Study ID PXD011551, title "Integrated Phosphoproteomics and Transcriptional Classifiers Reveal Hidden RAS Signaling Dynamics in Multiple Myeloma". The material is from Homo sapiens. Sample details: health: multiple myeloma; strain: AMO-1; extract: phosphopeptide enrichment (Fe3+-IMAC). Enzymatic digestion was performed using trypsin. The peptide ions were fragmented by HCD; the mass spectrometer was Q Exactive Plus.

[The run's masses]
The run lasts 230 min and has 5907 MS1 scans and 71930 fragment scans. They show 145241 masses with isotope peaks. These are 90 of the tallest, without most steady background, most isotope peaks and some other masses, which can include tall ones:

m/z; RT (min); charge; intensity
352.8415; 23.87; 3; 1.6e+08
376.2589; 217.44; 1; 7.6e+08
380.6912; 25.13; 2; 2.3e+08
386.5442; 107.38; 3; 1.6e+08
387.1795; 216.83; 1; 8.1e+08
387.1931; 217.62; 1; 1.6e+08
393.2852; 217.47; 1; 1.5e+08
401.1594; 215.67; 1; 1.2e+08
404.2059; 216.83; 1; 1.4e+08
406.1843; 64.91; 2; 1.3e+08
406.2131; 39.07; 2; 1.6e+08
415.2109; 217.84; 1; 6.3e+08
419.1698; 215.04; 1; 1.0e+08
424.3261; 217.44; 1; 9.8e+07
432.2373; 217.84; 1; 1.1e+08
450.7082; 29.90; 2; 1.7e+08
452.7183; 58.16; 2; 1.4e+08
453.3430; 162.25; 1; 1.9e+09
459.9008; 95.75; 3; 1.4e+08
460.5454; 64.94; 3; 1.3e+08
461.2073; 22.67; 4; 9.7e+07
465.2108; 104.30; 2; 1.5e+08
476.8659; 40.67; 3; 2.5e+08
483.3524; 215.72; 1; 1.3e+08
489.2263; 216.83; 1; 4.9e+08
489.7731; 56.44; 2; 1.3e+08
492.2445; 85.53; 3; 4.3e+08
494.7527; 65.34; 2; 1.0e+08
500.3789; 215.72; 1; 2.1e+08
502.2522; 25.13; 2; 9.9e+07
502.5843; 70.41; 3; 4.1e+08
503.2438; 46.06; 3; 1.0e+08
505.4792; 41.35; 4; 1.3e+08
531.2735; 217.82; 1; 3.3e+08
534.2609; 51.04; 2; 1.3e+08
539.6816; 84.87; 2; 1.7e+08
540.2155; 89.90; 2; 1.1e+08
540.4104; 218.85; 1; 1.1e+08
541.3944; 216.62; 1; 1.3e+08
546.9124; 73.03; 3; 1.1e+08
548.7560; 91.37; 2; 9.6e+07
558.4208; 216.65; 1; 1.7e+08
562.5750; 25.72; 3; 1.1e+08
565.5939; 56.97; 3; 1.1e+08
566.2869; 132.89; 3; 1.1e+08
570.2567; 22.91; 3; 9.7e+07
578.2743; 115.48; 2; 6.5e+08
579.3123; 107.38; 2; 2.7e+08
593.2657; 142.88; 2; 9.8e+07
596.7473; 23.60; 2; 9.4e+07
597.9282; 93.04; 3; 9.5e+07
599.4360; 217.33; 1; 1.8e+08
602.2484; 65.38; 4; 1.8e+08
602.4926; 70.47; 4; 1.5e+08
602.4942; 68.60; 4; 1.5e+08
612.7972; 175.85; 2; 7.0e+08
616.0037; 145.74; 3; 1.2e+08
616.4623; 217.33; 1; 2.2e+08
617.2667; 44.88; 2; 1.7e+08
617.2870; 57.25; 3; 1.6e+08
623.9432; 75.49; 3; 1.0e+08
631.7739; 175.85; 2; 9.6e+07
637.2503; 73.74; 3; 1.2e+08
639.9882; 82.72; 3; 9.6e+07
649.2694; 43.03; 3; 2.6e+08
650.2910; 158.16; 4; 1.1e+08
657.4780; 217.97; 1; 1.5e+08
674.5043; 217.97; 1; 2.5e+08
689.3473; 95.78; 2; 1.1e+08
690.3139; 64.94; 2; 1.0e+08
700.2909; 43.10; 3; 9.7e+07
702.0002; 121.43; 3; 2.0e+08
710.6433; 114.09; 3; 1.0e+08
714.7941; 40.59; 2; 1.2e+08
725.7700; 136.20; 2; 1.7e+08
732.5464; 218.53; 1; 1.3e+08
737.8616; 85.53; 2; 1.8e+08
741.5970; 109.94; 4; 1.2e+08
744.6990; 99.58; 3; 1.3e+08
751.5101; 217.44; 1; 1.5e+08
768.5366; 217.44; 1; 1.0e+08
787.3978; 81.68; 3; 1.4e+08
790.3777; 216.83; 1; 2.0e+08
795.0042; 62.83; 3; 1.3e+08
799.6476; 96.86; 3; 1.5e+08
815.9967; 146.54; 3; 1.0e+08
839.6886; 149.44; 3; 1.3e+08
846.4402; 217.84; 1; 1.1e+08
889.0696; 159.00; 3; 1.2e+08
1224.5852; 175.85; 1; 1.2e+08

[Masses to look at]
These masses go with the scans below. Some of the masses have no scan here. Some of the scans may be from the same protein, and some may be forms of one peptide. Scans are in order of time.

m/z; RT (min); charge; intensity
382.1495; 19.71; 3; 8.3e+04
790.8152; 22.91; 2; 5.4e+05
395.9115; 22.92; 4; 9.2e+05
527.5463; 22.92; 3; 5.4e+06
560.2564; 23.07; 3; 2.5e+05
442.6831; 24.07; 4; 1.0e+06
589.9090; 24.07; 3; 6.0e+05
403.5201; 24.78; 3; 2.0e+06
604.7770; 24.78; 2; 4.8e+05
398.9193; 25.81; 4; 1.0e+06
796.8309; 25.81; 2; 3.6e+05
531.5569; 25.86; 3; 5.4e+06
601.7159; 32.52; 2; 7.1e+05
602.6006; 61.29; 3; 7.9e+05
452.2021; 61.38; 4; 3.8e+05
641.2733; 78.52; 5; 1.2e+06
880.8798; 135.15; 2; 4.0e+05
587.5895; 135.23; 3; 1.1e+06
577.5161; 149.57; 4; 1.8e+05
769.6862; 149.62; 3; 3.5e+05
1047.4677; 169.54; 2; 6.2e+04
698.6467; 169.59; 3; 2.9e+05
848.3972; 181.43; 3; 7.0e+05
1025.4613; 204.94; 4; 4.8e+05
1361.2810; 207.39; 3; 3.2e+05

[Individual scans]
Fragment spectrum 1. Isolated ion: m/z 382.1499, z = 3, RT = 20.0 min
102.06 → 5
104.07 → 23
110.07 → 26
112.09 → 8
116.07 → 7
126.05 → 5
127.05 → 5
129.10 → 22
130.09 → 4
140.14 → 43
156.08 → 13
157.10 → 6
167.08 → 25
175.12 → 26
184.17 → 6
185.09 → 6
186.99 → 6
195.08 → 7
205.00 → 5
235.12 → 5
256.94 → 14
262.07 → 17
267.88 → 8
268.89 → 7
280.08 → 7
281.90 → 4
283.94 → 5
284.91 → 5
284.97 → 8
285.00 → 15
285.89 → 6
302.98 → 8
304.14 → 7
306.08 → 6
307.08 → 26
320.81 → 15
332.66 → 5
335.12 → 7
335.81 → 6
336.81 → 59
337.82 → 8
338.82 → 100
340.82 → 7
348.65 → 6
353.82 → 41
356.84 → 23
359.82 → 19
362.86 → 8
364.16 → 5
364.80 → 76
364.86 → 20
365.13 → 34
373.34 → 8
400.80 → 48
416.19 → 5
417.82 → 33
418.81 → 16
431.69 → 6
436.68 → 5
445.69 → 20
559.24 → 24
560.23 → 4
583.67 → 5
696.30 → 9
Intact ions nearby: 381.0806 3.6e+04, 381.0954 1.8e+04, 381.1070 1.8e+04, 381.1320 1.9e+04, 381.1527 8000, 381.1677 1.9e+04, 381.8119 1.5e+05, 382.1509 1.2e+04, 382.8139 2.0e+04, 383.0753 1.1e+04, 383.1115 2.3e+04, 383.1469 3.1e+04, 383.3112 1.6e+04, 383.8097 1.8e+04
Best hit: SPS[Phospho]PHSC[Carbamidomethyl]HR (40%); alternatively S[Phospho]PSPHSC[Carbamidomethyl]HR (5%)
Fragment ions, assuming the first: {"110.07": "imm(H)", "112.09": "imm(R-NH3)", "157.10": "a2", "167.08": "b2-H2O", "175.12": "y1", "185.09": "b2", "348.65": "y5^2", "431.69": "y7-H3PO4^2", "436.68": "b8-H3PO4^2", "559.24": "y4", "696.30": "y5"}

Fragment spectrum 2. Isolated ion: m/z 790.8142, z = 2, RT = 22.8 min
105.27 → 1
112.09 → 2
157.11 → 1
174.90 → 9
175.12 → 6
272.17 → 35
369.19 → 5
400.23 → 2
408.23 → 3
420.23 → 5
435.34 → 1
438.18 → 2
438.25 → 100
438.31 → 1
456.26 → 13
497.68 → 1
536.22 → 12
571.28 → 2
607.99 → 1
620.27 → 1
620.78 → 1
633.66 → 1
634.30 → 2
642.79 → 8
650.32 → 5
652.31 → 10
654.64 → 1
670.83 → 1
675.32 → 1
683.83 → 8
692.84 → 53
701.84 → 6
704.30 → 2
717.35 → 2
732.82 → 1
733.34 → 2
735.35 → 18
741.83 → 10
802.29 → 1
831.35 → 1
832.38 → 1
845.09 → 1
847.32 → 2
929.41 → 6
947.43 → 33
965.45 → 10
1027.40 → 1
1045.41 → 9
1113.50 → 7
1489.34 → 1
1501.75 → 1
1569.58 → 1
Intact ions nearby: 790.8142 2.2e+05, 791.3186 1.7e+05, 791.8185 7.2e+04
Best hit: KDRHDT[Phospho]PDPS[Phospho]PR (99%)
Fragment ions: {"112.09": "imm(R-NH3)", "157.11": "y1-H2O", "175.12": "y1", "272.17": "y2", "400.23": "b3", "438.25": "y4-H3PO4", "536.22": "y4", "620.27": "y10-H3PO4^2", "620.78": "y10-H3PO4^2+i", "634.30": "b5-H2O", "650.32": "y6-H3PO4", "652.31": "b5", "735.35": "b6-H3PO4", "741.83": "parent-H3PO4^2", "947.43": "b8-H3PO4", "1027.40": "b8-H2O", "1045.41": "b8"}

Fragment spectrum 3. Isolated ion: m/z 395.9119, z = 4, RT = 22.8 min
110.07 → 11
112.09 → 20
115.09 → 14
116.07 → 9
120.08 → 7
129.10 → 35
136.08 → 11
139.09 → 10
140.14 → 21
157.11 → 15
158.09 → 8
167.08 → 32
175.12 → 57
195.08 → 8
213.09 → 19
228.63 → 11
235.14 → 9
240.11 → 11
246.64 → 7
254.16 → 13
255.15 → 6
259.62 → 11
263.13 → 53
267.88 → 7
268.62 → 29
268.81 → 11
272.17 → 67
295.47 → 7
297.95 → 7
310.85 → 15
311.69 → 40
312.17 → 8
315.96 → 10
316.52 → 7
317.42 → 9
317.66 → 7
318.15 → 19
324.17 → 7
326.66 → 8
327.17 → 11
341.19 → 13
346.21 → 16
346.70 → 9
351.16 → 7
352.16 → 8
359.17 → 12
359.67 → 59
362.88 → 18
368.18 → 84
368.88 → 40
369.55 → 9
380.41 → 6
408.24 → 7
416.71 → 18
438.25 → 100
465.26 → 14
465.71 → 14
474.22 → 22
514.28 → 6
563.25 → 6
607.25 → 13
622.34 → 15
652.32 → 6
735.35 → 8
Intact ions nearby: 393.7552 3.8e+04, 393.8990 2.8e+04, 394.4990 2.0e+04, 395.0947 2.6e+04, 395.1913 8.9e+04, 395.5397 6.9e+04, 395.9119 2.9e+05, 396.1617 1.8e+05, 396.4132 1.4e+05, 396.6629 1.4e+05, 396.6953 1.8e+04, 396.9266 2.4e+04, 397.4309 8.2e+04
The same neutral mass as scan 2, in a different charge state and at about the same time. The peaks in common include that scan's b5, y1 and y2.
Best hit: KDRHDT[Phospho]PDPS[Phospho]PR (99%)
Fragment ions: {"110.07": "imm(H)", "112.09": "imm(R-NH3)", "157.11": "y1-H2O", "158.09": "y1-NH3", "175.12": "y1", "254.16": "y2-H2O", "255.15": "y2-NH3", "268.62": "y4^2", "272.17": "y2", "317.66": "b5-H2O^2", "318.15": "b5-NH3^2", "326.66": "b5^2", "341.19": "y3-H3PO4", "368.18": "b6-H3PO4^2", "416.71": "b7-H3PO4^2", "438.25": "y4-H3PO4", "474.22": "b8-H3PO4^2", "652.32": "b5", "735.35": "b6-H3PO4"}

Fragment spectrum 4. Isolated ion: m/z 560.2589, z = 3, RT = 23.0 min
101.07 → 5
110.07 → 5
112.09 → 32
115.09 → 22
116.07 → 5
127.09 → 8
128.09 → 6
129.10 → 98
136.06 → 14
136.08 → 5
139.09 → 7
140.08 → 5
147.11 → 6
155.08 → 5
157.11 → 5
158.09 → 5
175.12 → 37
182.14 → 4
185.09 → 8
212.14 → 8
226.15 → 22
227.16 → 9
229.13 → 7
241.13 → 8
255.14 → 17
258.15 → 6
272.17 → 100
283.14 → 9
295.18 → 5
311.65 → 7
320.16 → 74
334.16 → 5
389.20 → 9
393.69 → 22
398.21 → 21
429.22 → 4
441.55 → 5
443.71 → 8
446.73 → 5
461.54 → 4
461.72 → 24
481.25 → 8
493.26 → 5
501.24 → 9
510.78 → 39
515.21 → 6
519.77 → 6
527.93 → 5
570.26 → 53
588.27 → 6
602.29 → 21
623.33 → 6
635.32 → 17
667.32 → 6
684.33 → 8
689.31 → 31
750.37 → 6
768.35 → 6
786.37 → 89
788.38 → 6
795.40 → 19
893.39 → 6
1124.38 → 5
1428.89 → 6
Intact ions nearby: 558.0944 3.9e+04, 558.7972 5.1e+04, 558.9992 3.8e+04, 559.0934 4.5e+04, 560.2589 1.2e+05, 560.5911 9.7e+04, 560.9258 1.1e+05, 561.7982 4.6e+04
Best hit: TRQDS[Phospho]PKPSGSGEPR (99%)
Fragment ions: {"101.07": "imm(Q)", "112.09": "imm(R-NH3)", "157.11": "y1-H2O", "158.09": "y1-NH3", "175.12": "y1", "185.09": "int. PS", "226.15": "int. PK", "241.13": "b2-NH3", "255.14": "y2-NH3", "258.15": "b2", "272.17": "y2", "334.16": "b6-H3PO4^2", "393.69": "y8^2", "398.21": "b7-H3PO4^2", "446.73": "b8-H3PO4^2", "501.24": "b4", "515.21": "int. PSGSGE", "570.26": "b5-H3PO4", "602.29": "y6", "667.32": "b6-H3PO4", "689.31": "y7", "786.37": "y8", "893.39": "b7"}

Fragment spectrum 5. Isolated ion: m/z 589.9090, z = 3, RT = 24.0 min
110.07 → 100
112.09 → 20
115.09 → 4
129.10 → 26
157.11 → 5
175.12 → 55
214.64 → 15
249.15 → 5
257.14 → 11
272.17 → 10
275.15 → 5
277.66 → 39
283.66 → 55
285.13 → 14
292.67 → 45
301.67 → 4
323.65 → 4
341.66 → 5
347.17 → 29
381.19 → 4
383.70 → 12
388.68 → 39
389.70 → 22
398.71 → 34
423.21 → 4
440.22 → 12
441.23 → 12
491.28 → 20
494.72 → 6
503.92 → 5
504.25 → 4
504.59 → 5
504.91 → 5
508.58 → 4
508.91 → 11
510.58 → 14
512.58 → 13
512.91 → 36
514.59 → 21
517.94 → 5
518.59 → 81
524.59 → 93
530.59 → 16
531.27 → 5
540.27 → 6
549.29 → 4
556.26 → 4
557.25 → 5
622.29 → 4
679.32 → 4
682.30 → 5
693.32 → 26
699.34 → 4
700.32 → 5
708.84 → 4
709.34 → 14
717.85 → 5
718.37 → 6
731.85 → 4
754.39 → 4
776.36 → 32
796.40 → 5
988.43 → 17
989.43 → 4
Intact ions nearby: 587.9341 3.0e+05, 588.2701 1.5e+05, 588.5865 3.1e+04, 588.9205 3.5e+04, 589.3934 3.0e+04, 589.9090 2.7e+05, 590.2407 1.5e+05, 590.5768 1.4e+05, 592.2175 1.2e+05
Best hit: HFRHDT[Phospho]PDSS[Phospho]PRR (90%); alternatively HFRHDT[Phospho]PDS[Phospho]SPRR (10%)
Fragment ions, assuming the first: {"110.07": "imm(H)", "112.09": "imm(R-NH3)", "157.11": "y1-H2O", "175.12": "y1", "214.64": "y3^2", "249.15": "y4-H3PO4^2", "257.14": "a2", "285.13": "b2", "292.67": "y5-H3PO4^2", "347.17": "b5^2", "388.68": "b6-H3PO4^2", "398.71": "y7-H3PO4^2", "441.23": "b3", "494.72": "b8-H3PO4^2", "556.26": "int. FRHD", "557.25": "parent-H3PO4^3", "682.30": "y5", "693.32": "b5", "699.34": "y6-H3PO4", "776.36": "b6-H3PO4", "796.40": "y7-H3PO4", "988.43": "b8-H3PO4"}

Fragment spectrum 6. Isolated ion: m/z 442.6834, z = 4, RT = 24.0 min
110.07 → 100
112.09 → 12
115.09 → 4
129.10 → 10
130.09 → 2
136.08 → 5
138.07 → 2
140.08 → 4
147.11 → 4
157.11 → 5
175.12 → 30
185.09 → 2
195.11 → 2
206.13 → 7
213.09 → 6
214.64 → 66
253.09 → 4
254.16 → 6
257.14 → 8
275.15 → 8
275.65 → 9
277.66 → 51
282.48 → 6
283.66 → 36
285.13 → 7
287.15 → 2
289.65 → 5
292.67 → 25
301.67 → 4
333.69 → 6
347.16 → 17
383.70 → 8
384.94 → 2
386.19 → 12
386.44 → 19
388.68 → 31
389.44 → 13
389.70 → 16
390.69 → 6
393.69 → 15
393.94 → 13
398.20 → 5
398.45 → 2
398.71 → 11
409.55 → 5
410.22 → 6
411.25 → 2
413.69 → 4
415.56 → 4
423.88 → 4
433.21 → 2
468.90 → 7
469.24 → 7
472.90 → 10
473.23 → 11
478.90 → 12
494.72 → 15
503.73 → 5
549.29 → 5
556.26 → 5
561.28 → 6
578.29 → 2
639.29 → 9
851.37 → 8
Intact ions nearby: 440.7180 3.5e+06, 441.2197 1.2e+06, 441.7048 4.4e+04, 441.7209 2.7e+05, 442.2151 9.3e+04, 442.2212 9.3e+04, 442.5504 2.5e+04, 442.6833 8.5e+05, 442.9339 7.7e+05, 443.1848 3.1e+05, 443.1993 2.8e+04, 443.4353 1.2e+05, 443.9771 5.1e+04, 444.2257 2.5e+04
Same neutral mass as scan 5, in a different charge state and at about the same time. Shared peaks include that scan's b2, b5^2, y1 and y3^2.
Best hit: HFRHDT[Phospho]PDSS[Phospho]PRR (95%); alternatively HFRHDT[Phospho]PDS[Phospho]SPRR (5%)
Fragment ions, assuming the first: {"110.07": "imm(H)", "112.09": "imm(R-NH3)", "157.11": "y1-H2O", "175.12": "y1", "185.09": "int. PD-CO", "206.13": "y3-NH3^2", "213.09": "int. PD", "214.64": "y3^2", "253.09": "int. HD", "254.16": "int. PR", "257.14": "a2", "285.13": "b2", "289.65": "b4^2", "292.67": "y5-H3PO4^2", "347.16": "b5^2", "388.68": "b6-H3PO4^2", "398.71": "y7-H3PO4^2", "411.25": "y3-NH3", "494.72": "b8-H3PO4^2", "556.26": "int. FRHD", "578.29": "b4"}

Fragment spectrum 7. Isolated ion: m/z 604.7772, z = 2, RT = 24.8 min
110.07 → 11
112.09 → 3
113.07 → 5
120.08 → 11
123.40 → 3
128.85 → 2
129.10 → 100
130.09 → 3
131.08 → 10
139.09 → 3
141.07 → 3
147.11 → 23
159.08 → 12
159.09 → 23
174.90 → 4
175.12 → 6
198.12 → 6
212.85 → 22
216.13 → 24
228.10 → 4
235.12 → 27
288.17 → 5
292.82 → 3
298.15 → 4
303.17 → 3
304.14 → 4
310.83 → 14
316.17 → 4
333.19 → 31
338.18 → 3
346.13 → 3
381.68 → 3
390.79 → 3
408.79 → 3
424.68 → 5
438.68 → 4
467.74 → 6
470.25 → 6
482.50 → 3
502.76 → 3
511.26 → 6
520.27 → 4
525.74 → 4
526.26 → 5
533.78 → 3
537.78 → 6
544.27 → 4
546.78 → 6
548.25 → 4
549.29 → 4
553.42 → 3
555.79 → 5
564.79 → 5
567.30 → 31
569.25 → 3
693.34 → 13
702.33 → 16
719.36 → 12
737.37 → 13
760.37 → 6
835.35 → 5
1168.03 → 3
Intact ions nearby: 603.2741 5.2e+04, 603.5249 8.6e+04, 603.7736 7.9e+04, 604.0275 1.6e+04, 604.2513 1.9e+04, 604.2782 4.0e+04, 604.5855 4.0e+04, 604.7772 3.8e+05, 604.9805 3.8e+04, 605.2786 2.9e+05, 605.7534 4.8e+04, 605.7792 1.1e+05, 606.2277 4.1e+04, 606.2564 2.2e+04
Best hit: ASSKTS[Phospho]PHWK (85%); alternatively ASSKT[Phospho]SPHWK (10%)
Fragment ions, assuming the first: {"110.07": "imm(H)", "129.10": "y1-H2O", "130.09": "y1-NH3", "131.08": "a2", "141.07": "b2-H2O", "147.11": "y1", "159.08": "b2", "159.09": "imm(W)", "228.10": "b3-H2O", "316.17": "y2-NH3", "333.19": "y2", "438.68": "b8^2", "470.25": "y3", "520.27": "y9-H3PO4^2", "525.74": "y8^2", "544.27": "b6-H3PO4", "549.29": "y4-H2O", "555.79": "parent-H3PO4^2", "567.30": "y4", "569.25": "y9^2", "737.37": "y6-H3PO4", "835.35": "y6"}

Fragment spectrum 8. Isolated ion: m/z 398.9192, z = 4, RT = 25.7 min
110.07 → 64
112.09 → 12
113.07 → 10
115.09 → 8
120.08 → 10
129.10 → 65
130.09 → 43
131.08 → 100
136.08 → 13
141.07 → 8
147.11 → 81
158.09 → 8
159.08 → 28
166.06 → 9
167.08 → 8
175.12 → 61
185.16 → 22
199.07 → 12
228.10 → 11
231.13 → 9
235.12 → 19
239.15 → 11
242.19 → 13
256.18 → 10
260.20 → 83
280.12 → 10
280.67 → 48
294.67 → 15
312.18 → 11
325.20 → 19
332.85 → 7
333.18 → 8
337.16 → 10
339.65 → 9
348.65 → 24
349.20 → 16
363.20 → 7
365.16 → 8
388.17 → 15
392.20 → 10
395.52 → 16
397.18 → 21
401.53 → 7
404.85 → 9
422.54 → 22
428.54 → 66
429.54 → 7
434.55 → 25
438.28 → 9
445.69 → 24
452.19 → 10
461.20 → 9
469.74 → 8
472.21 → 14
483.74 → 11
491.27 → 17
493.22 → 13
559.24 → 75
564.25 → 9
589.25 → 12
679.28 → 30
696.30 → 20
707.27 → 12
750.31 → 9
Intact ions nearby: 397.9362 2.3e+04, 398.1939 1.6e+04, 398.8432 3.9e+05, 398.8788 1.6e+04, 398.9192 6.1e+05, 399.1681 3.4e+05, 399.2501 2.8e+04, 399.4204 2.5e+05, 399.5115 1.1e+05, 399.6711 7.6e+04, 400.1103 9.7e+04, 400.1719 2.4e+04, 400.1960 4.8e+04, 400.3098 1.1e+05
Best hit: LVRS[Phospho]PS[Phospho]PHSC[Carbamidomethyl]HR (99%)
Fragment ions: {"110.07": "imm(H)", "112.09": "imm(R-NH3)", "158.09": "y1-NH3", "175.12": "y1", "185.16": "a2", "228.10": "y3-NH3^2", "280.12": "y4^2", "312.18": "y2", "339.65": "y5-H2O^2", "348.65": "y5^2", "388.17": "y6-H2O^2", "397.18": "y6^2", "438.28": "b4-H3PO4", "472.21": "y3", "559.24": "y4", "679.28": "y5-NH3", "696.30": "y5"}

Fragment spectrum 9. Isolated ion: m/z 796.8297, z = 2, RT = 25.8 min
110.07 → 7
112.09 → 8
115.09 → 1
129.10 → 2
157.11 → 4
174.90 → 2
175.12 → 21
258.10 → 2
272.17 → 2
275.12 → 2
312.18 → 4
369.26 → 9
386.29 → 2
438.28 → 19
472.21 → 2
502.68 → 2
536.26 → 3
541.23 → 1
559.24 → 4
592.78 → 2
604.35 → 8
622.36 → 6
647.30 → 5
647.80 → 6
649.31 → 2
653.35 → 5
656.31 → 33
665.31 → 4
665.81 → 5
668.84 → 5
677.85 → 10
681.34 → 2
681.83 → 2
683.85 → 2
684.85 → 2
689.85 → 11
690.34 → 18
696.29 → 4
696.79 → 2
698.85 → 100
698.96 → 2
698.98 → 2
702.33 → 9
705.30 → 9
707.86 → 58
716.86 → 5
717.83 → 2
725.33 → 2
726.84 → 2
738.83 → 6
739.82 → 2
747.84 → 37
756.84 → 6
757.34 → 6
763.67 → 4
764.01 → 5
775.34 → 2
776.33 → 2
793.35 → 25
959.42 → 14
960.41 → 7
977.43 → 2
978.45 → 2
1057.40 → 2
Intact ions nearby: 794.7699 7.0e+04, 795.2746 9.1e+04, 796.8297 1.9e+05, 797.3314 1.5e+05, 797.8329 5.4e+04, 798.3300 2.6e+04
Same neutral mass as scan 8, in a different charge state and at about the same time. The peaks in common include that scan's y1, y2, y3, y4 and y5.
Best hit: LVRS[Phospho]PS[Phospho]PHSC[Carbamidomethyl]HR (99%)
Fragment ions: {"110.07": "imm(H)", "112.09": "imm(R-NH3)", "157.11": "y1-H2O", "175.12": "y1", "312.18": "y2", "369.26": "b3", "438.28": "b4-H3PO4", "472.21": "y3", "541.23": "y4-H2O", "559.24": "y4", "696.29": "y5", "702.33": "b6-H3PO4", "747.84": "parent-H3PO4^2", "775.34": "y6-H2O", "776.33": "y6-NH3", "793.35": "y6", "959.42": "y8-H3PO4", "1057.40": "y8"}

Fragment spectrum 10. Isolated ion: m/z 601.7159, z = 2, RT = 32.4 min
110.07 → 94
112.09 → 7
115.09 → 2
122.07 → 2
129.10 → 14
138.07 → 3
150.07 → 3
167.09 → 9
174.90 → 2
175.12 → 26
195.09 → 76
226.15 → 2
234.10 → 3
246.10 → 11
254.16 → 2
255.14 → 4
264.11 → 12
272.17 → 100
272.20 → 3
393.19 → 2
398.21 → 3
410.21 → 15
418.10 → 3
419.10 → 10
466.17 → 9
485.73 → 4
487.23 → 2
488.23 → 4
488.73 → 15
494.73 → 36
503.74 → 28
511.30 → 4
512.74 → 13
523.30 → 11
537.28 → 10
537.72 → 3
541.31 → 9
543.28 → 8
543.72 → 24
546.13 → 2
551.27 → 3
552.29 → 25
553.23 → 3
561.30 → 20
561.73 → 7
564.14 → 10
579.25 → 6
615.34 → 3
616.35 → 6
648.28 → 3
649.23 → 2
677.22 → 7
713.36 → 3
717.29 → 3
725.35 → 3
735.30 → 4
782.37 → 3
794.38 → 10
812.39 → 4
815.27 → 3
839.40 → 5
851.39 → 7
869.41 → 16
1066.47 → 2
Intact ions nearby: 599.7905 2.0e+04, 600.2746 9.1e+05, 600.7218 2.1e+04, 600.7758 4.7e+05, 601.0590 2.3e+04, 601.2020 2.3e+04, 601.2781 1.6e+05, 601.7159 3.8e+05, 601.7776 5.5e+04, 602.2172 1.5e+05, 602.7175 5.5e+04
Best hit: HGS[Phospho]SDISS[Phospho]PR (80%); alternatively HGSS[Phospho]DISS[Phospho]PR (10%); alternatively HGS[Phospho]SDIS[Phospho]SPR (5%)
Fragment ions, assuming the first: {"110.07": "imm(H)", "112.09": "imm(R-NH3)", "167.09": "a2", "175.12": "y1", "195.09": "b2", "254.16": "y2-H2O", "255.14": "y2-NH3", "264.11": "b3-H3PO4", "272.17": "y2", "466.17": "b5-H3PO4", "541.31": "y5-H3PO4", "546.13": "b5-H2O", "564.14": "b5", "579.25": "b6-H3PO4", "677.22": "b6"}

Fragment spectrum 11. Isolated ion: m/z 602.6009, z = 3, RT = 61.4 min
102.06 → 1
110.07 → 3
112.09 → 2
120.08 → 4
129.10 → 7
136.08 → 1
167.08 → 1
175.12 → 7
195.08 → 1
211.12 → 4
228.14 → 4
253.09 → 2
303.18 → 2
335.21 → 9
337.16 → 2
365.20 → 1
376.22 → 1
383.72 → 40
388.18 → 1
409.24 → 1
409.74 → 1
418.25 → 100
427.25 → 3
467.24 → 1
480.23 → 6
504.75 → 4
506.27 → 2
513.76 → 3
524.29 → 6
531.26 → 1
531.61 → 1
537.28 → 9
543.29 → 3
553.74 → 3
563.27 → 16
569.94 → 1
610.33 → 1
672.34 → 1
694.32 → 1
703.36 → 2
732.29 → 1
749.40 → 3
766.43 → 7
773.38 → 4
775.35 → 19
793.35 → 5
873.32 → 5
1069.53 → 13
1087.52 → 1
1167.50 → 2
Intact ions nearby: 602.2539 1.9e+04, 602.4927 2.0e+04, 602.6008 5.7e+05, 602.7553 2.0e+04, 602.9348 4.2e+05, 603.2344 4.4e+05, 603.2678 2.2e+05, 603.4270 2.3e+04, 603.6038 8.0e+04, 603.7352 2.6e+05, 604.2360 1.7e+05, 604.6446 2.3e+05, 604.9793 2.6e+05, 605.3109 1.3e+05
Best hit: ARHDT[Phospho]PDPS[Phospho]PLRGAR (99%)
Fragment ions: {"110.07": "imm(H)", "112.09": "imm(R-NH3)", "175.12": "y1", "211.12": "b2-NH3", "228.14": "b2", "253.09": "int. HD", "303.18": "y3", "335.21": "y6^2", "365.20": "b3", "388.18": "b7-H3PO4^2", "418.25": "y8-H3PO4^2", "480.23": "b4", "524.29": "y10-H3PO4^2", "563.27": "b5-H3PO4", "569.94": "parent-H3PO4^3", "775.35": "b7-H3PO4", "873.32": "b7"}

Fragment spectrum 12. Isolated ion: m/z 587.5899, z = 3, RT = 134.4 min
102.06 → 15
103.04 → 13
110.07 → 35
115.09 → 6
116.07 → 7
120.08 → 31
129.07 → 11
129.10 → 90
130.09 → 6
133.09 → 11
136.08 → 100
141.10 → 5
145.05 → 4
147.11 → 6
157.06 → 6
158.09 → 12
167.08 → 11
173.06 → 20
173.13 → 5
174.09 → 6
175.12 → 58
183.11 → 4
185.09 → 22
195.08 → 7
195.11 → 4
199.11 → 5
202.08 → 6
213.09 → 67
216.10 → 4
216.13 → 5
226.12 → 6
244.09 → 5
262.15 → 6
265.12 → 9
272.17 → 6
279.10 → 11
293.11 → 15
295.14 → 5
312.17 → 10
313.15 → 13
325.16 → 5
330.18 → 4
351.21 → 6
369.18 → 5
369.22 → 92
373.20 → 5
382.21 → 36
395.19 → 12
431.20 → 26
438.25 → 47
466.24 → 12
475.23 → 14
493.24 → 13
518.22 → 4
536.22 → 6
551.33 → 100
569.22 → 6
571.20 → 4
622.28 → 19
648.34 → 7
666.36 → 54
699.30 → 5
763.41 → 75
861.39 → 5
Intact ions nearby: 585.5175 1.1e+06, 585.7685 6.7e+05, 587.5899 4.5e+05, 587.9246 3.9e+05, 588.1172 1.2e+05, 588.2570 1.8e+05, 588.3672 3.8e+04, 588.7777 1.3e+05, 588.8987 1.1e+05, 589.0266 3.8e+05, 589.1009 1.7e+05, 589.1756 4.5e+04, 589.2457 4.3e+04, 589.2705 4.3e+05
Best hit: NSKYEYDPDIS[Phospho]PPR (99%)
Fragment ions: {"102.06": "imm(E)", "136.08": "imm(Y)", "158.09": "y1-NH3", "174.09": "a2", "175.12": "y1", "185.09": "int. DP-CO", "195.11": "int. PP", "202.08": "b2", "213.09": "int. DP", "216.13": "int. SK", "265.12": "int. YE-CO", "272.17": "y2", "279.10": "int. YD", "293.11": "int. YE", "312.17": "b3-H2O", "313.15": "b3-NH3", "325.16": "y5^2", "330.18": "b3", "351.21": "y3-H2O", "369.22": "y3", "382.21": "y7-H3PO4^2", "431.20": "y7^2", "438.25": "y4-H3PO4", "475.23": "b4-H2O", "493.24": "b4", "518.22": "y4-H2O", "536.22": "y4", "551.33": "y5-H3PO4", "571.20": "int. YEYD", "622.28": "b5", "666.36": "y6-H3PO4", "763.41": "y7-H3PO4", "861.39": "y7"}

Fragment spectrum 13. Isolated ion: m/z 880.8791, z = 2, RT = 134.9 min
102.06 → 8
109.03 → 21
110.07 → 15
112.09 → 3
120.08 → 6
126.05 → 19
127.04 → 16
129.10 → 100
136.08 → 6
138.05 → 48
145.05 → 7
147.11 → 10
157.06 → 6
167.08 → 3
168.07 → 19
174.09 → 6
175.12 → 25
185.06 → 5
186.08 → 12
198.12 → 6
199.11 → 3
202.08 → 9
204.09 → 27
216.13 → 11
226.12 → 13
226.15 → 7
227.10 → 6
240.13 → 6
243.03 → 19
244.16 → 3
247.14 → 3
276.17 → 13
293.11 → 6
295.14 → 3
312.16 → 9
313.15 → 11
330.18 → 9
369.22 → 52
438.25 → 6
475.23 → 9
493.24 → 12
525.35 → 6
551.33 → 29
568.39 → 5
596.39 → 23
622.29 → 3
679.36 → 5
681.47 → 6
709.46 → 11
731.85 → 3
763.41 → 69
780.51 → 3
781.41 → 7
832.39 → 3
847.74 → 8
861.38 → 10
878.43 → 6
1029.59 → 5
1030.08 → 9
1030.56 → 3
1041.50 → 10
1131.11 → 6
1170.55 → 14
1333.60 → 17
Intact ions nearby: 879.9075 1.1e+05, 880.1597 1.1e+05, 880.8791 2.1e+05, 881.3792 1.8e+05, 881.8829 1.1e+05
The same neutral mass as scan 12, at another charge. Recurring here: that scan's b2, b3, b4, b5, y1, y3 and y7.
Best hit: NSKYEYDPDIS[Phospho]PPR (99%)
Fragment ions: {"102.06": "imm(E)", "112.09": "imm(R-NH3)", "136.08": "imm(Y)", "174.09": "a2", "175.12": "y1", "185.06": "b2-NH3", "202.08": "b2", "312.16": "b3-H2O", "313.15": "b3-NH3", "330.18": "b3", "369.22": "y3", "438.25": "y4-H3PO4", "475.23": "b4-H2O", "493.24": "b4", "551.33": "y5-H3PO4", "622.29": "b5", "763.41": "y7-H3PO4", "861.38": "y7", "878.43": "y8-H3PO4", "1041.50": "y9-H3PO4", "1170.55": "y10-H3PO4", "1333.60": "y11-H3PO4"}

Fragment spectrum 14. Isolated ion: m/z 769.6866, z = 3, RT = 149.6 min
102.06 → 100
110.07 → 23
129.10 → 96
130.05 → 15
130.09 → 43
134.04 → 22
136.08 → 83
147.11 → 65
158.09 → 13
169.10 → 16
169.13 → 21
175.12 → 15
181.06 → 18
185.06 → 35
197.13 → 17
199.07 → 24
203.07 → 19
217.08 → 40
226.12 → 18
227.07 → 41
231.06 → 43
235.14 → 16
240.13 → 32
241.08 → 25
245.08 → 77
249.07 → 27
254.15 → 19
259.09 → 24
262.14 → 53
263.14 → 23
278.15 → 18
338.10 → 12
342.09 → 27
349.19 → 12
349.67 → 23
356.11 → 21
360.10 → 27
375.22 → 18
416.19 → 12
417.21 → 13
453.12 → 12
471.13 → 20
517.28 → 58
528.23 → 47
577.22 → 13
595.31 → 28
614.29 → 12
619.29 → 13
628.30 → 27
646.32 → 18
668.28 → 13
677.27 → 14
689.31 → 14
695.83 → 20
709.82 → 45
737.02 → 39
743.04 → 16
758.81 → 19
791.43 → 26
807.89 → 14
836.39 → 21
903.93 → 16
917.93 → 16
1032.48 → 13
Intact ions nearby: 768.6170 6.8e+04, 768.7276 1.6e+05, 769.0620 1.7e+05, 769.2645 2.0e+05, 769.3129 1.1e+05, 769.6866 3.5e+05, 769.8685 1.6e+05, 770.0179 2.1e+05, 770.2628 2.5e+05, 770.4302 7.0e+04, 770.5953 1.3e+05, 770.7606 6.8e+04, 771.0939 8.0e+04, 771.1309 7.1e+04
Best hit: GRSDRGS[Phospho]GQGDSLYPVGYLDK (90%); alternatively GRS[Phospho]DRGSGQGDSLYPVGYLDK (5%)
Fragment ions, assuming the first: {"129.10": "y1-H2O", "130.09": "y1-NH3", "136.08": "imm(Y)", "147.11": "y1", "254.15": "int. PVG", "262.14": "y2", "349.67": "b7-H3PO4^2", "375.22": "y3", "416.19": "b4", "417.21": "int. YPVG", "528.23": "b11-H3PO4^2", "577.22": "b11^2", "595.31": "y5", "668.28": "b13-H2O^2", "709.82": "b14-H3PO4^2", "737.02": "parent-H3PO4^3", "758.81": "b14^2", "791.43": "y7", "807.89": "b16-H3PO4^2", "836.39": "b17-H3PO4^2", "917.93": "b18-H3PO4^2"}

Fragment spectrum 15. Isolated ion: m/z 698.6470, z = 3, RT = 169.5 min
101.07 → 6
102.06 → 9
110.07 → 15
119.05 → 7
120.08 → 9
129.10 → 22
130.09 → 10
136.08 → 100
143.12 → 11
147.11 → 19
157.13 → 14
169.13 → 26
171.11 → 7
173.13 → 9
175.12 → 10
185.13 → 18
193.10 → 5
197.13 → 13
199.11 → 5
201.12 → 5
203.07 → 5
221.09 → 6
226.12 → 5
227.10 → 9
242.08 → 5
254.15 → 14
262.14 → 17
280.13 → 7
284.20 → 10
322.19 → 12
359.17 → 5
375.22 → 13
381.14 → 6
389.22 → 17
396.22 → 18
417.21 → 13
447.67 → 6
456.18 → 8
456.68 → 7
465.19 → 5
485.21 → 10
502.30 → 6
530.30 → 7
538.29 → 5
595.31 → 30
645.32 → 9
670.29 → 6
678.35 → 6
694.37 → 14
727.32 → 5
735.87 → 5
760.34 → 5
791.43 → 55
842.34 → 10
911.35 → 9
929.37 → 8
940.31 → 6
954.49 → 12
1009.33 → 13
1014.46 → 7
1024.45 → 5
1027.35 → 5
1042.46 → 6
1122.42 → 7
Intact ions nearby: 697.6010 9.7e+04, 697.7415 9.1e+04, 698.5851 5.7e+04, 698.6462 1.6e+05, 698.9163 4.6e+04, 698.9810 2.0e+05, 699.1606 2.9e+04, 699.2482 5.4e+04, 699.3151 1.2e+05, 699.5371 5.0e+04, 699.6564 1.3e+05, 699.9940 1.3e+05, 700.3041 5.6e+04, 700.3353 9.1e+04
Against scan 14, the neutral mass is about 213.12 Da lighter. The peaks in common include scan 14's y1, y2, y3, y5 and y7. Shifted by that mass: that scan's b4 to 203.07 (b2 here).
Best hit: SDRGS[Phospho]GQGDSLYPVGYLDK (98%)
Fragment ions: {"101.07": "imm(Q)", "129.10": "y1-H2O", "130.09": "y1-NH3", "136.08": "imm(Y)", "147.11": "y1", "169.13": "int. PV-CO", "173.13": "int. SL-CO", "193.10": "int. GY-CO", "197.13": "int. PV", "201.12": "int. SL", "203.07": "b2", "221.09": "int. GY", "254.15": "int. PVG", "262.14": "y2", "359.17": "b3", "375.22": "y3", "396.22": "y7^2", "417.21": "int. YPVG", "465.19": "b10-H3PO4^2", "485.21": "b5-H3PO4", "530.30": "int. PVGYL", "538.29": "y4", "595.31": "y5", "645.32": "int. PVGYLD", "670.29": "b7-H3PO4", "694.37": "y6", "727.32": "b8-H3PO4", "791.43": "y7", "842.34": "b9-H3PO4", "929.37": "b10-H3PO4", "940.31": "b9", "954.49": "y8", "1009.33": "b10-H2O", "1027.35": "b10", "1042.46": "b11-H3PO4", "1122.42": "b11-H2O"}

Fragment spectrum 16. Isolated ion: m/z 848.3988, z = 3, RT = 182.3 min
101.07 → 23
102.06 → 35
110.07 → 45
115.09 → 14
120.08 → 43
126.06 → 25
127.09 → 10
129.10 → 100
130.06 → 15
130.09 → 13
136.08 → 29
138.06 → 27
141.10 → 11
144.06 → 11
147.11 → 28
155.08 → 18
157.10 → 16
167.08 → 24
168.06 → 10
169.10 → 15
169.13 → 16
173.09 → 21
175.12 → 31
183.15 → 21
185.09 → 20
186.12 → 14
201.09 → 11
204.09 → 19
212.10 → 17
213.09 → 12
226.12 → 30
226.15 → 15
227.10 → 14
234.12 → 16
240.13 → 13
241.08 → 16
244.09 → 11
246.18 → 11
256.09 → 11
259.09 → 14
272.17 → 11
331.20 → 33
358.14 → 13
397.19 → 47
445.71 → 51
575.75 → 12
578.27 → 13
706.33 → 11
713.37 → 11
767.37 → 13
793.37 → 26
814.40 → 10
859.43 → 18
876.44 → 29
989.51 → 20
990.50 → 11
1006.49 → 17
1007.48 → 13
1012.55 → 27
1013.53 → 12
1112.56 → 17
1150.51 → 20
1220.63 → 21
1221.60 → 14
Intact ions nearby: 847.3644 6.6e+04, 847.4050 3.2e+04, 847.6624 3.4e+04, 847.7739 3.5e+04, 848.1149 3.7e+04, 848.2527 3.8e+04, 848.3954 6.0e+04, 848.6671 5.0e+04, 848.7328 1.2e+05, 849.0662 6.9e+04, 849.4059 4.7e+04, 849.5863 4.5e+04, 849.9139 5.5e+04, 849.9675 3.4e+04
Best hit: REGHAQNPMEPS[Phospho]VPQLSLMDVK (35%); alternatively REGHAQNPMEPSVPQLS[Phospho]LMDVK (25%)
Fragment ions, assuming the first: {"101.07": "imm(Q)", "102.06": "imm(E)", "110.07": "imm(H)", "129.10": "y1-H2O", "130.09": "y1-NH3", "147.11": "y1", "246.18": "y2", "358.14": "int. PME", "397.19": "b7^2", "445.71": "b8^2", "575.75": "b10^2", "793.37": "b7", "1012.55": "y9-H2O", "1013.53": "y9-NH3", "1150.51": "b10"}

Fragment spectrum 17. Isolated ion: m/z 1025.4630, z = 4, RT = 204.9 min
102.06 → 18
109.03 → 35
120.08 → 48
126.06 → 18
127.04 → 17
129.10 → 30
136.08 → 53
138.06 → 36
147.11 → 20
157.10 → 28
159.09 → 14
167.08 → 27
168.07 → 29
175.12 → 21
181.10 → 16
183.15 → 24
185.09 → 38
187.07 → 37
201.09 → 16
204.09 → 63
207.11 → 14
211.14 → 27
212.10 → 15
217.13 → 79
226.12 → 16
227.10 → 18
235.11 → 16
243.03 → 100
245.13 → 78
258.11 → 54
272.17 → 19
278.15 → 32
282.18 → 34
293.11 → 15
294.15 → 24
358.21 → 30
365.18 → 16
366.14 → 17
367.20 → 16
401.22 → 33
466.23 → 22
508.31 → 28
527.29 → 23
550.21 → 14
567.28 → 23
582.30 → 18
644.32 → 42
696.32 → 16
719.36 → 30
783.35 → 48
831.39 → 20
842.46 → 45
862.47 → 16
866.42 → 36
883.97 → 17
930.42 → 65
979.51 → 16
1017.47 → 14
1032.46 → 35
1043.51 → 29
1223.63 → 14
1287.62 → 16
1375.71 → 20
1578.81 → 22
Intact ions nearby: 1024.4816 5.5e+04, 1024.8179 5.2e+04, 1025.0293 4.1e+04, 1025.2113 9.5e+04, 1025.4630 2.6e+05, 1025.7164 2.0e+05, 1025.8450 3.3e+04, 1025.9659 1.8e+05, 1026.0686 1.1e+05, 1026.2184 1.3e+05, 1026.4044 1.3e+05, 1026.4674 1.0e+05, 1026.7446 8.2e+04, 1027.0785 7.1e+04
Best hit: GEAYEPLAWNPEES[Phospho]TGGPHSAPPTAPSPFLFSETTAM[Oxidation]K isolated at M+1 (25%); alternatively GEAYEPLAWNPEESTGGPHSAPPTAPS[Phospho]PFLFSETTAM[Oxidation]K isolated at M+1 (25%); alternatively GEAYEPLAWNPEESTGGPHS[Phospho]APPTAPSPFLFSETTAM[Oxidation]K isolated at M+1 (15%); alternatively GEAYEPLAWNPEEST[Phospho]GGPHSAPPTAPSPFLFSETTAM[Oxidation]K isolated at M+1 (10%)
Fragment ions, assuming the first: {"102.06": "imm(E)", "120.08": "imm(F)", "129.10": "y1-H2O", "136.08": "imm(Y)", "147.11": "y1", "159.09": "imm(W)", "187.07": "b2", "212.10": "int. GGP", "258.11": "b3", "282.18": "int. PLA", "294.15": "y2", "358.21": "int. PFL", "365.18": "y3", "367.20": "int. APPT", "466.23": "y4", "550.21": "b5", "567.28": "y5", "582.30": "int. PLAWN", "644.32": "y11^2", "696.32": "y6", "719.36": "y7-CH4SO", "783.35": "y7", "831.39": "b8", "866.42": "y8-CH4SO", "930.42": "y8", "979.51": "y9-CH4SO", "1017.47": "b9", "1043.51": "y9", "1223.63": "y11-CH4SO", "1287.62": "y11"}

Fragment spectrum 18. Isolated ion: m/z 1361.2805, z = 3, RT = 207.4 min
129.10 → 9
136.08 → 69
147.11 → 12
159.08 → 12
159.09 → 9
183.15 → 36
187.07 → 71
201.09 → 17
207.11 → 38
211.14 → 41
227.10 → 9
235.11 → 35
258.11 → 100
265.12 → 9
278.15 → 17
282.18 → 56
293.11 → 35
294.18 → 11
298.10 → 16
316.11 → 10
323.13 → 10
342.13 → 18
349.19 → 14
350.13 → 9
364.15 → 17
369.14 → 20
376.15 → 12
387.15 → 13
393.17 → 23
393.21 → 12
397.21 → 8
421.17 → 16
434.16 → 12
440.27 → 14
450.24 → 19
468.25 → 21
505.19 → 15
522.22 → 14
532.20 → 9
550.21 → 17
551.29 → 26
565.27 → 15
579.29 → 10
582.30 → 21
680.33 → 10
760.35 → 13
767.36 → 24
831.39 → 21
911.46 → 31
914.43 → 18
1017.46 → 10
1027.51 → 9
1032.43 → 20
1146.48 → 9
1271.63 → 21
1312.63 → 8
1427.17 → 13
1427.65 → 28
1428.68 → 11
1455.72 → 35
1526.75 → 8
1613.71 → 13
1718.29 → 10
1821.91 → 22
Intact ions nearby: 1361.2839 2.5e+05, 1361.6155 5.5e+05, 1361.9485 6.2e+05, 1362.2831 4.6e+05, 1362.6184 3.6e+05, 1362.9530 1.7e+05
Best hit: GEAYEPLAWNPEES[Phospho]TGGPHSAPPTAPSPFLFSETTAMK (45%); alternatively GEAYEPLAWNPEESTGGPHS[Phospho]APPTAPSPFLFSETTAMK (25%); alternatively GEAYEPLAWNPEEST[Phospho]GGPHSAPPTAPSPFLFSETTAMK (25%)
Fragment ions, assuming the first: {"129.10": "y1-H2O", "136.08": "imm(Y)", "147.11": "y1", "159.08": "a2", "159.09": "imm(W)", "183.15": "int. PL-CO", "187.07": "b2", "201.09": "int. EA", "207.11": "int. AY-CO", "211.14": "int. PL", "227.10": "int. EP", "235.11": "int. AY", "258.11": "b3", "265.12": "int. YE-CO", "278.15": "y2", "282.18": "int. PLA", "293.11": "int. YE", "349.19": "y3", "364.15": "int. EAY", "393.17": "a4", "421.17": "b4", "450.24": "y4", "522.22": "a5", "532.20": "b5-H2O", "550.21": "b5", "551.29": "y5", "579.29": "y10-NH3^2", "582.30": "int. PLAWN", "680.33": "y6", "760.35": "b7", "767.36": "y7", "831.39": "b8", "911.46": "y17^2", "914.43": "y8", "1017.46": "b9", "1027.51": "y9", "1271.63": "y11", "1427.17": "y28-H3PO4^2", "1455.72": "y13", "1526.75": "y14", "1718.29": "y32^2", "1821.91": "y17"}

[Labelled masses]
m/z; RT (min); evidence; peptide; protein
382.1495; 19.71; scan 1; SPS[Phospho]PHSC[Carbamidomethyl]HR (only a guess); TNFAIP3, if the peptide is right
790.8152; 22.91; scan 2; KDRHDT[Phospho]PDPS[Phospho]PR; BUD13
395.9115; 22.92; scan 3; KDRHDT[Phospho]PDPS[Phospho]PR; BUD13
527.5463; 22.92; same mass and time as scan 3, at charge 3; KDRHDT[Phospho]PDPS[Phospho]PR; BUD13
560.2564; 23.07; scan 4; TRQDS[Phospho]PKPSGSGEPR; HIVEP3
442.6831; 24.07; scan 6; HFRHDT[Phospho]PDSS[Phospho]PRR (site uncertain); BUD13
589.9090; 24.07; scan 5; HFRHDT[Phospho]PDSS[Phospho]PRR (site uncertain); BUD13
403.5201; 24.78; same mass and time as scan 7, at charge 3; ASSKTS[Phospho]PHWK (site uncertain); BUD13
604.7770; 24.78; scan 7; ASSKTS[Phospho]PHWK (site uncertain); BUD13
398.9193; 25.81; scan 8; LVRS[Phospho]PS[Phospho]PHSC[Carbamidomethyl]HR; TNFAIP3
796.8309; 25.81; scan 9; LVRS[Phospho]PS[Phospho]PHSC[Carbamidomethyl]HR; TNFAIP3
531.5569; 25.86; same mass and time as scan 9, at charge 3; LVRS[Phospho]PS[Phospho]PHSC[Carbamidomethyl]HR; TNFAIP3
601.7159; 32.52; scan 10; HGS[Phospho]SDISS[Phospho]PR (site uncertain); BUD13
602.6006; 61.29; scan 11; ARHDT[Phospho]PDPS[Phospho]PLRGAR; BUD13
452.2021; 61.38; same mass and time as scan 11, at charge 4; ARHDT[Phospho]PDPS[Phospho]PLRGAR; BUD13
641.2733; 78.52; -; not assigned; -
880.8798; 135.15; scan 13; NSKYEYDPDIS[Phospho]PPR; BUD13
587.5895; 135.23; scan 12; NSKYEYDPDIS[Phospho]PPR; BUD13
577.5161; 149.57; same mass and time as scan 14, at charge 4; GRSDRGS[Phospho]GQGDSLYPVGYLDK (site uncertain); EMC4
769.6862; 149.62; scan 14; GRSDRGS[Phospho]GQGDSLYPVGYLDK (site uncertain); EMC4
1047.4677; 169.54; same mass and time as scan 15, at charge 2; SDRGS[Phospho]GQGDSLYPVGYLDK; EMC4
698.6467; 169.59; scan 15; SDRGS[Phospho]GQGDSLYPVGYLDK; EMC4
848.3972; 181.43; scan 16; REGHAQNPMEPS[Phospho]VPQLSLMDVK (only a guess); TNFAIP3, if the peptide is right
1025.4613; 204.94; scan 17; GEAYEPLAWNPEES[Phospho]TGGPHSAPPTAPSPFLFSETTAM[Oxidation]K isolated at M+1 (only a guess); TNFAIP3, if the peptide is right
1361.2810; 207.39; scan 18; GEAYEPLAWNPEES[Phospho]TGGPHSAPPTAPSPFLFSETTAMK (site uncertain); TNFAIP3

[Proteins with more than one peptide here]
- Scans 2, 3, 5, 6, 7, 10, 11, 12 and 13: 6 peptides of BUD13 homolog (BUD13, Q9BRD0). These scans cover residues 118-130, 142-153, 155-169, 233-242, 294-303 and 315-328 of its 619 residues.
- Scans 8, 9 and 18: 2 peptides of Tumor necrosis factor alpha-induced protein 3 (TNFAIP3, P21580). These scans cover residues 440-477 and 570-581 of its 790 residues. Scans 1, 16 and 17 may belong here too.
- Scans 14 and 15: 2 peptides of ER membrane protein complex subunit 4 (EMC4, Q5J8M3). These scans cover residues 30-50 of its 183 residues.